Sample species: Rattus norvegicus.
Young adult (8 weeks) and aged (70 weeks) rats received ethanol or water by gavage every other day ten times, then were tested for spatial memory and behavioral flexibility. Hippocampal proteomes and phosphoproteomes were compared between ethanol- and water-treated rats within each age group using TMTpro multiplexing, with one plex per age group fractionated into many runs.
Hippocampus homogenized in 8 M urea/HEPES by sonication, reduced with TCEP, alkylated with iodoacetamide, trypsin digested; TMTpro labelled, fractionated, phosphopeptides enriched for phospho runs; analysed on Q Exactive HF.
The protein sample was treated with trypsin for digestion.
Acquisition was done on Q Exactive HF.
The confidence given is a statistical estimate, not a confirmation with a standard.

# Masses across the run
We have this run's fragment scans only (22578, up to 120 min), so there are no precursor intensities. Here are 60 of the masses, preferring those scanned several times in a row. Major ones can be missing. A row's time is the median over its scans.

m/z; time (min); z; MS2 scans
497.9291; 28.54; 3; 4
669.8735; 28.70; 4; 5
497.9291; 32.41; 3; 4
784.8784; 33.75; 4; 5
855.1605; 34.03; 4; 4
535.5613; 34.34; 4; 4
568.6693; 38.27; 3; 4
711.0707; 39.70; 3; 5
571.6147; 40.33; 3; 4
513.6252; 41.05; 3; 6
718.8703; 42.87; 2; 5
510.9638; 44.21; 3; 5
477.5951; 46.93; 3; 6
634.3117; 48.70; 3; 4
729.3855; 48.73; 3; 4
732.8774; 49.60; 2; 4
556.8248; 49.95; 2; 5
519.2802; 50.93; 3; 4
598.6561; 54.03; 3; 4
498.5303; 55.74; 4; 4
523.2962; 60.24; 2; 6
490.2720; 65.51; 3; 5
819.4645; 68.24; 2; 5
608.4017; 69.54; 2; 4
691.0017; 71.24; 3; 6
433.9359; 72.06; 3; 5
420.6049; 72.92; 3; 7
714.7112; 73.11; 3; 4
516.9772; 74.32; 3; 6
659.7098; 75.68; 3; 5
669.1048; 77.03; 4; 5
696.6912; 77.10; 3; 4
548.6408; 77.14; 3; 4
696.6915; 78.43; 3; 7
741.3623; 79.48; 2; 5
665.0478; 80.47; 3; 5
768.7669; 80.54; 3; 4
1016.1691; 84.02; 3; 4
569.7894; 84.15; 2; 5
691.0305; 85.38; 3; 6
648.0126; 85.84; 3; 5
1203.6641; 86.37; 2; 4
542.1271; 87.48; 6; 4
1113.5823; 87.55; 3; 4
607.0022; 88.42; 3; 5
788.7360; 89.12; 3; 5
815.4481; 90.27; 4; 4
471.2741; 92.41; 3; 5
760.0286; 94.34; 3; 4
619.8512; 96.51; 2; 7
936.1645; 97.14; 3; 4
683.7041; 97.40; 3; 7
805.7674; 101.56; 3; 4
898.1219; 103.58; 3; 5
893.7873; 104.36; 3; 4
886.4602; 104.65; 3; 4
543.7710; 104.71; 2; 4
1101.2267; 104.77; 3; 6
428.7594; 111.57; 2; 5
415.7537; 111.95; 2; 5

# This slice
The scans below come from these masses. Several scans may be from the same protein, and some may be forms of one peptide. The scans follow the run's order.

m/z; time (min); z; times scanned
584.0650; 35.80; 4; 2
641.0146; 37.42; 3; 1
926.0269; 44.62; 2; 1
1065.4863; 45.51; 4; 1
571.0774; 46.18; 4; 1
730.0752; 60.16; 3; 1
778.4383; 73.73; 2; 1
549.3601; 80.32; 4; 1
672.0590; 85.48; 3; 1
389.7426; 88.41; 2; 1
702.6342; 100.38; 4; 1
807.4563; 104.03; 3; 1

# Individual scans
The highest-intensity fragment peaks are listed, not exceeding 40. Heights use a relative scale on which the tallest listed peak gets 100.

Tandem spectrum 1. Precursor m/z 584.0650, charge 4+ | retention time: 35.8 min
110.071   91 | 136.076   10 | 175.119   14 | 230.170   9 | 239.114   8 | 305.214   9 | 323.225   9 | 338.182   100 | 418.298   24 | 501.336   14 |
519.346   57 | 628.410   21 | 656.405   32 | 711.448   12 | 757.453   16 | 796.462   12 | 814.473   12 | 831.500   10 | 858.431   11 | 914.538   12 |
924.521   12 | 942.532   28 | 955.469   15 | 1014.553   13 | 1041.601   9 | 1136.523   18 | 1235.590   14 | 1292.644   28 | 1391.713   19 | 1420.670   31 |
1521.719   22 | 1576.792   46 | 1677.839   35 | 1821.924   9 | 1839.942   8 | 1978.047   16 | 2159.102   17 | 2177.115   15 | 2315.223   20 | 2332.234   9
Proposed peptide: (tmtpro)-ITHTGQVYDEK(tmtpro)DYR [99%]
Source protein: NADH dehydrogenase [ubiquinone] iron-sulfur protein 6, mitochondrial (Ndufs6, D3ZCZ9)
Peak annotations: 110.071 is immonium H | 136.076 is immonium Y | 175.119 is y1 | 239.114 is internal TH | 305.214 is whole tag | 338.182 is y2 | 418.298 is b1 | 501.336 is b2-H2O | 519.346 is b2 | 628.410 is a3 | 656.405 is b3 | 757.453 is b4 | 796.462 is b5-H2O | 814.473 is b5 | 914.538 is a6 | 924.521 is b6-H2O | 942.532 is b6 | 1014.553 is y5 | 1041.601 is b7 | 1292.644 is y7 | 1391.713 is y8 | 1576.792 is y10 | 1677.839 is y11 | 1978.047 is b12-H2O

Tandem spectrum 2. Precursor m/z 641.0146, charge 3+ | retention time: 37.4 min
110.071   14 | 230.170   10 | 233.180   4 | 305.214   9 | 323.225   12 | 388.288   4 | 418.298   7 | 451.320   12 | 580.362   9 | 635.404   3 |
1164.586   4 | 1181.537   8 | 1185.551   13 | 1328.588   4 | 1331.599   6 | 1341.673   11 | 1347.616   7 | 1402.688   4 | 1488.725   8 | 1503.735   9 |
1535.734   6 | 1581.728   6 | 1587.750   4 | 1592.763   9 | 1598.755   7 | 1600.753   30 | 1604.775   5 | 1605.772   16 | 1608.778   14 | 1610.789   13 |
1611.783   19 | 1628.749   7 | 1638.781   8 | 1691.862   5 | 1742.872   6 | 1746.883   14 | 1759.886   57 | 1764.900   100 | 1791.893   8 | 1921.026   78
Proposed peptide: (tmtpro)-ITHTGQVYDEK(tmtpro) with a sodium ion in place of a proton (+21.982 Da) (unlocalised) [40%]
Source protein: NADH dehydrogenase [ubiquinone] iron-sulfur protein 6, mitochondrial (Ndufs6, D3ZCZ9), if the peptide is right
Peak annotations: 110.071 is immonium H | 305.214 is whole tag | 418.298 is b1 | 451.320 is y1 | 580.362 is y2 | 1164.586 is y7 | 1341.673 is b9 | 1402.688 is y9 | 1503.735 is y10 | 1921.026 is precursor

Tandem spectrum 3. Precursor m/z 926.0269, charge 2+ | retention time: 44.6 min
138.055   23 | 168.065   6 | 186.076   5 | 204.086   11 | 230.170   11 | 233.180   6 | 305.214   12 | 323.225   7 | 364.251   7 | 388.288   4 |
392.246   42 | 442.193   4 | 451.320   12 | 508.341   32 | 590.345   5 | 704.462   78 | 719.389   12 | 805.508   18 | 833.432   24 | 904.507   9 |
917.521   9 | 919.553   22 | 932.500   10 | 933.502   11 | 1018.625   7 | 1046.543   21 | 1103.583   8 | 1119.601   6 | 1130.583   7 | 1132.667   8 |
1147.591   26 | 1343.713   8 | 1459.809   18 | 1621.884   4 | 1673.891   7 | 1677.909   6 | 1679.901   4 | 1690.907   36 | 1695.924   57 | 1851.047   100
Proposed peptide: (tmtpro)-SPTENVNTPVGK(tmtpro) [99%]
Source protein: MAP kinase-activating death domain protein (Madd, O08873)
Peak annotations: 305.214 is whole tag | 364.251 is a1 | 392.246 is b1 | 442.193 is internal PTEN | 451.320 is y1 | 508.341 is y2 | 590.345 is b3 | 704.462 is y4 | 719.389 is b4 | 805.508 is y5 | 833.432 is b5 | 904.507 is a6 | 917.521 is precursor-NH3^2 | 919.553 is y6 | 932.500 is b6 | 1018.625 is y7 | 1046.543 is b7 | 1119.601 is a8 | 1132.667 is y8 | 1147.591 is b8 | 1343.713 is b10 | 1459.809 is y11 | 1851.047 is precursor

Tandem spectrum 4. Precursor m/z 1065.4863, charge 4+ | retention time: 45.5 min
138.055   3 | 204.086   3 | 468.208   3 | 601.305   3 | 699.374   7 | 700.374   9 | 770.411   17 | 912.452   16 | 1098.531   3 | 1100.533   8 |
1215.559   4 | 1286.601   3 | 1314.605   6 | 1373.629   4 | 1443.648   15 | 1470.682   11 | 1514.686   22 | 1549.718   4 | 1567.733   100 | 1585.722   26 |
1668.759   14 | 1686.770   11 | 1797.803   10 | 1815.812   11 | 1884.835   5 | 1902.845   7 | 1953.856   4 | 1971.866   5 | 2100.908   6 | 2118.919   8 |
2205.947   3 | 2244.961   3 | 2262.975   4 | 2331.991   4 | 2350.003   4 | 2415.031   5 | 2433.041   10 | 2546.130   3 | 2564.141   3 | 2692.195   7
Proposed peptide: (tmtpro)-EGAHAPC(cam)ASEEAATESSESGSTLQPPSADSTPDVNQSPR [99%]
Source protein: MAP kinase-activating death domain protein (Madd, O08873)
Peak annotations: 468.208 is internal PPSAD | 601.305 is y5 | 699.374 is b4 | 700.374 is y6 | 770.411 is b5 | 912.452 is y8 | 1098.531 is b8 | 1100.533 is y10 | 1215.559 is y11 | 1286.601 is y12 | 1314.605 is b10 | 1373.629 is y13 | 1443.648 is b11 | 1470.682 is y14 | 1514.686 is b12 | 1549.718 is y15-H2O | 1567.733 is y15 | 1585.722 is b13 | 1668.759 is b14-H2O | 1686.770 is b14 | 1797.803 is b15-H2O | 1815.812 is b15 | 1884.835 is y37^2 | 1902.845 is b16 | 1971.866 is b17-H2O | 2100.908 is b18-H2O | 2118.919 is b18 | 2205.947 is b19 | 2244.961 is b20-H2O | 2262.975 is b20 | 2331.991 is b21-H2O | 2350.003 is b21 | 2433.041 is b22-H2O | 2546.130 is b23-H2O | 2564.141 is b23 | 2692.195 is b24

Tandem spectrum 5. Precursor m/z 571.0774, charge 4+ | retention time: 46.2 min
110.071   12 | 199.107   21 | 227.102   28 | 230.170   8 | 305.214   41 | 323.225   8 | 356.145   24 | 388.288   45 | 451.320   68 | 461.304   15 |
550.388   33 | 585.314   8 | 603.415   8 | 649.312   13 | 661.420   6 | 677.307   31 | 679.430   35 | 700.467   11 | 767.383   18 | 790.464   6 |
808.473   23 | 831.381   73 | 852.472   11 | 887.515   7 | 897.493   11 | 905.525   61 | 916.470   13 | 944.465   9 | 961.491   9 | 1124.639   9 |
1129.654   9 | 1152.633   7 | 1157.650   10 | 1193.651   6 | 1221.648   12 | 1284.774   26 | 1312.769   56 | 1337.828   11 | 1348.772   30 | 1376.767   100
Proposed peptide: M(ox)ERPFPGIK(tmtpro)PEEVK(tmtpro) [70%] / MERP(ox)FPGIK(tmtpro)PEEVK(tmtpro) [20%] / MERPFP(ox)GIK(tmtpro)PEEVK(tmtpro) [5%]
Localization is not certain.
Source protein: Inositol-3-phosphate synthase 1 (Isyna1, Q6AYK3)
Peak annotations, assuming the first: 199.107 is internal PE-CO | 227.102 is internal PE | 305.214 is whole tag | 356.145 is internal PEE | 451.320 is y1 | 550.388 is y2 | 603.415 is internal GIK(tmtpro) | 649.312 is a5 | 661.420 is y3-H2O | 677.307 is b5 | 679.430 is y3 | 700.467 is internal PGIK(tmtpro) | 767.383 is b7-CH4SO | 790.464 is y4-H2O | 808.473 is y4 | 831.381 is b7 | 887.515 is y5-H2O | 905.525 is y5 | 916.470 is a8 | 944.465 is b8 | 1312.769 is b9-CH4SO | 1337.828 is y6 | 1348.772 is a9 | 1376.767 is b9

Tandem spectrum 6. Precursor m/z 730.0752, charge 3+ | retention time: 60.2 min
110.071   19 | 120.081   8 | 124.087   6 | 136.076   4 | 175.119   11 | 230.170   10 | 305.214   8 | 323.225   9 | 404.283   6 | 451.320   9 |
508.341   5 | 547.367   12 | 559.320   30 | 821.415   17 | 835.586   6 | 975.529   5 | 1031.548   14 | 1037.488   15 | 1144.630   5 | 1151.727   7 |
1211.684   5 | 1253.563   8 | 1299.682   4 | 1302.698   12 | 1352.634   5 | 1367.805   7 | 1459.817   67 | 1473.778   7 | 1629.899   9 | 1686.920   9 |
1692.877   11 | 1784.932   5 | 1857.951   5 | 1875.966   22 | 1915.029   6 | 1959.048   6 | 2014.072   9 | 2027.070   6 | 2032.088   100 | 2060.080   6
Proposed peptide: (tmtpro)-VK(tmtpro)VTDTDFDGVEVR [99%]
Source protein: Neutral cholesterol ester hydrolase 1 (Nceh1, B2GV54)
Peak annotations: 120.081 is immonium F | 175.119 is y1 | 305.214 is whole tag | 404.283 is b1 | 559.320 is y5 | 821.415 is y7 | 1037.488 is y9 | 1151.727 is b5 | 1253.563 is y11 | 1352.634 is y12 | 1367.805 is b7 | 1629.899 is b9 | 1686.920 is b10 | 1784.932 is y13 | 1915.029 is b12

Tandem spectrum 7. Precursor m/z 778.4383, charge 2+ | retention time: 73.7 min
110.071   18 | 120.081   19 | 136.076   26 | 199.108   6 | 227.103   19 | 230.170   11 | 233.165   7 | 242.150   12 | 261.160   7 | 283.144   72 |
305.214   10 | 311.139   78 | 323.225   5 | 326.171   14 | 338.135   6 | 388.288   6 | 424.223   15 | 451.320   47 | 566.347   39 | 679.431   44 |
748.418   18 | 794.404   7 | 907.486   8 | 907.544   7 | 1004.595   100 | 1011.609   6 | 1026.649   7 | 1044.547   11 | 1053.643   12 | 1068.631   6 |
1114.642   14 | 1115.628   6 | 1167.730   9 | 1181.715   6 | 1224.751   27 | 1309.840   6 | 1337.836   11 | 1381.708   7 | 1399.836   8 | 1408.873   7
Proposed peptide: YFLQPEVLDK(tmtpro) [99%]
Source protein: Neutral cholesterol ester hydrolase 1 (Nceh1, B2GV54)
Peak annotations: 120.081 is immonium F | 136.076 is immonium Y | 199.108 is internal PE-CO | 227.103 is internal PE | 233.165 is internal FL-CO | 242.150 is internal LQ | 261.160 is internal FL | 283.144 is a2 | 305.214 is whole tag | 311.139 is b2 | 326.171 is internal PEV | 424.223 is b3 | 451.320 is y1 | 566.347 is y2 | 679.431 is y3 | 907.544 is y5 | 1004.595 is y6 | 1114.642 is y7-H2O | 1115.628 is y7-NH3

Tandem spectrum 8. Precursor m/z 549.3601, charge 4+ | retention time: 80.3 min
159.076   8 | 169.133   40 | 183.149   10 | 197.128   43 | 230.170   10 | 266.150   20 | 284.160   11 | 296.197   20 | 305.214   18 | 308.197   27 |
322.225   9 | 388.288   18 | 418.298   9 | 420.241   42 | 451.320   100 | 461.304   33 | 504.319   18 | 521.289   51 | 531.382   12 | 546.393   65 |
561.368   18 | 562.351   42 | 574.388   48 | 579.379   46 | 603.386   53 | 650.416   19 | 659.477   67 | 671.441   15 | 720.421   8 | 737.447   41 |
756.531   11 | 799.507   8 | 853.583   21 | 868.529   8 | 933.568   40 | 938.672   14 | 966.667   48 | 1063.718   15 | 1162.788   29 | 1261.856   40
Proposed peptide: LK(tmtpro)LPPIPVVPVSAQK(tmtpro) [99%]
Source protein: Mitochondrial import receptor subunit TOM34 (Tomm34, Q3KRD5)
Peak annotations: 159.076 is internal SA | 169.133 is internal PV-CO | 197.128 is internal PV | 266.150 is internal PVS-H2O | 284.160 is internal PVS | 296.197 is internal PVV | 305.214 is whole tag | 308.197 is internal LPP | 451.320 is y1 | 504.319 is internal PPIPV | 546.393 is b2 | 561.368 is y2-H2O | 562.351 is y2-NH3 | 579.379 is y2 | 603.386 is internal PPIPVV | 650.416 is y3 | 659.477 is b3 | 671.441 is b10-NH3^2 | 720.421 is y4-NH3 | 737.447 is y4 | 756.531 is b4 | 853.583 is b5 | 933.568 is y6 | 938.672 is a6 | 966.667 is b6 | 1063.718 is b7 | 1162.788 is b8 | 1261.856 is b9

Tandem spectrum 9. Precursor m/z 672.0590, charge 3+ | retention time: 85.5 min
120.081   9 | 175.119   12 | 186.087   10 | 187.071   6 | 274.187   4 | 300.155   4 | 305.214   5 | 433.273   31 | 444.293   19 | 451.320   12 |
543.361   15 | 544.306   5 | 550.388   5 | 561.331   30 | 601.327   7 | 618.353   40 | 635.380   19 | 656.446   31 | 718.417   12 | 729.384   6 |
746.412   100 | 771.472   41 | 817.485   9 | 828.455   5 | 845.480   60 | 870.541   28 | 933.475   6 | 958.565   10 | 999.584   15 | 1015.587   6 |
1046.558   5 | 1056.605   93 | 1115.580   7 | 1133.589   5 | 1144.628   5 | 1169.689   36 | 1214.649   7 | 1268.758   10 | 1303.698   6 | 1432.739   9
Proposed peptide: (tmtpro)-QQGQVLGEVDLVGIVR [99%]
Source protein: Surfeit locus protein 1 (Surf4, A0A8L2UMZ7)
Peak annotations: 175.119 is y1 | 186.087 is internal QG | 187.071 is internal GE | 274.187 is y2 | 300.155 is internal LGE | 305.214 is whole tag | 433.273 is b1 | 444.293 is y4 | 543.361 is y5 | 544.306 is b2-NH3 | 561.331 is b2 | 601.327 is b3-NH3 | 618.353 is b3 | 656.446 is y6 | 718.417 is y14-H2O^2 | 729.384 is b4-NH3 | 746.412 is b4 | 771.472 is y7 | 817.485 is a5 | 828.455 is b5-NH3 | 845.480 is b5 | 870.541 is y8 | 958.565 is b6 | 999.584 is y9 | 1015.587 is b7 | 1056.605 is y10 | 1144.628 is b8 | 1169.689 is y11 | 1268.758 is y12

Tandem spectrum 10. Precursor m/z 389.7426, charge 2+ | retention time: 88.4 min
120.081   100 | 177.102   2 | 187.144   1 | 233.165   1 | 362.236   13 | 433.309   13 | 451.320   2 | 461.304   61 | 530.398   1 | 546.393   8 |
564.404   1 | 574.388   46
Proposed peptide: no confident match

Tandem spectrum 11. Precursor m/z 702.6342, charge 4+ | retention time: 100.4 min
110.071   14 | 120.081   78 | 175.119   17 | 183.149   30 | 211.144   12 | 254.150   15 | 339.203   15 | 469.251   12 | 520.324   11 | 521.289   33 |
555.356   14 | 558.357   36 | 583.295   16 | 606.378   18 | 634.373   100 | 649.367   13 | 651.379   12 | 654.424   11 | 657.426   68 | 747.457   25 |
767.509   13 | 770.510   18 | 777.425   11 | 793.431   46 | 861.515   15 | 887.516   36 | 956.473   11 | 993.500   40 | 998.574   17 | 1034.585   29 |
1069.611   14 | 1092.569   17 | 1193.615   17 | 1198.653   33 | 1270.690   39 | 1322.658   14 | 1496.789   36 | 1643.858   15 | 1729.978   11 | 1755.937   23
Proposed peptide: (tmtpro)-DTLPVGFIPIQETVDTQEVVFR [99%]
Source protein: Multivesicular body subunit 12B (Mvb12b, A0ABK0L6V2)
Peak annotations: 120.081 is immonium F | 175.119 is y1 | 183.149 is internal LP-CO | 211.144 is internal LP | 254.150 is internal PVG | 339.203 is internal PIQ | 520.324 is y4 | 521.289 is b2 | 606.378 is a3 | 634.373 is b3 | 649.367 is y5 | 777.425 is y6 | 887.516 is b6 | 993.500 is y8 | 1034.585 is b7 | 1092.569 is y9 | 1193.615 is y10 | 1322.658 is y11 | 1755.937 is y15-H2O

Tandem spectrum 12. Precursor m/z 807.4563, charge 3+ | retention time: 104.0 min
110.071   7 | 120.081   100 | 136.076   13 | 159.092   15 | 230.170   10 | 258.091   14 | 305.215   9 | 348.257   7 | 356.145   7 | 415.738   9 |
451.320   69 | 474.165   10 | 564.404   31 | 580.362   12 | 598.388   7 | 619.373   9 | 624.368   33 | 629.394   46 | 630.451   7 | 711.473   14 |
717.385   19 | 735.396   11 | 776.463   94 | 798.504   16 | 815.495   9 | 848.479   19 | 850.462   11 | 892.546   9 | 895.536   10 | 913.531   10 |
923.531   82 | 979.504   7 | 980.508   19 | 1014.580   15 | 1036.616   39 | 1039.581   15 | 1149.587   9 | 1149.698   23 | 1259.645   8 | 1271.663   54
Proposed peptide: (tmtpro)-GPGLFFILPC(cam)TDSFIK(tmtpro) [99%]
Source protein: RCG45489, isoform CRA_a (Stom, F7EZ18)
Peak annotations: 120.081 is immonium F | 258.091 is internal PC(cam) | 305.215 is whole tag | 451.320 is y1 | 474.165 is internal PC(cam)TD | 564.404 is y2 | 629.394 is b4 | 711.473 is y3 | 776.463 is b5 | 798.504 is y4 | 895.536 is a6 | 913.531 is y5 | 923.531 is b6 | 1014.580 is y6 | 1036.616 is b7 | 1149.698 is b8 | 1271.663 is y8

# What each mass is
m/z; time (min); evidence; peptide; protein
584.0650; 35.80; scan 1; (tmtpro)-ITHTGQVYDEK(tmtpro)DYR; Ndufs6
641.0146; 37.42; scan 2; (tmtpro)-ITHTGQVYDEK(tmtpro), carrying a sodium ion in place of a proton (+21.982 Da) at an undetermined site (only a guess); Ndufs6, if the peptide is right
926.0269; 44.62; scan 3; (tmtpro)-SPTENVNTPVGK(tmtpro); Madd
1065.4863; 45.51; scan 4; (tmtpro)-EGAHAPC(cam)ASEEAATESSESGSTLQPPSADSTPDVNQSPR; Madd
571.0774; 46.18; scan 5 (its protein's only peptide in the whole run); M(ox)ERPFPGIK(tmtpro)PEEVK(tmtpro) (site uncertain); Isyna1 (rests on one peptide)
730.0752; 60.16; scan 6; (tmtpro)-VK(tmtpro)VTDTDFDGVEVR; Nceh1
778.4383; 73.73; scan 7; YFLQPEVLDK(tmtpro); Nceh1
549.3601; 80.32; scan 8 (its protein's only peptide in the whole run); LK(tmtpro)LPPIPVVPVSAQK(tmtpro); Tomm34 (rests on one peptide)
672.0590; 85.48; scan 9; (tmtpro)-QQGQVLGEVDLVGIVR; Surf4
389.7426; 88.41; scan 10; unknown; -
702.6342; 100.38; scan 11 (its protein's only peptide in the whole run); (tmtpro)-DTLPVGFIPIQETVDTQEVVFR; Mvb12b (rests on one peptide)
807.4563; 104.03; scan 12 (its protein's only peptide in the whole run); (tmtpro)-GPGLFFILPC(cam)TDSFIK(tmtpro); Stom (rests on one peptide)

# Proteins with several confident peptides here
- Scans 3 and 4: 2 peptides of MAP kinase-activating death domain protein (Madd, O08873). These scans cover residues 119-157 and 1038-1049 of its 1602 residues.
- Scans 6 and 7: 2 peptides of Neutral cholesterol ester hydrolase 1 (Nceh1, B2GV54). These scans cover residues 80-93 and 168-177 of its 408 residues.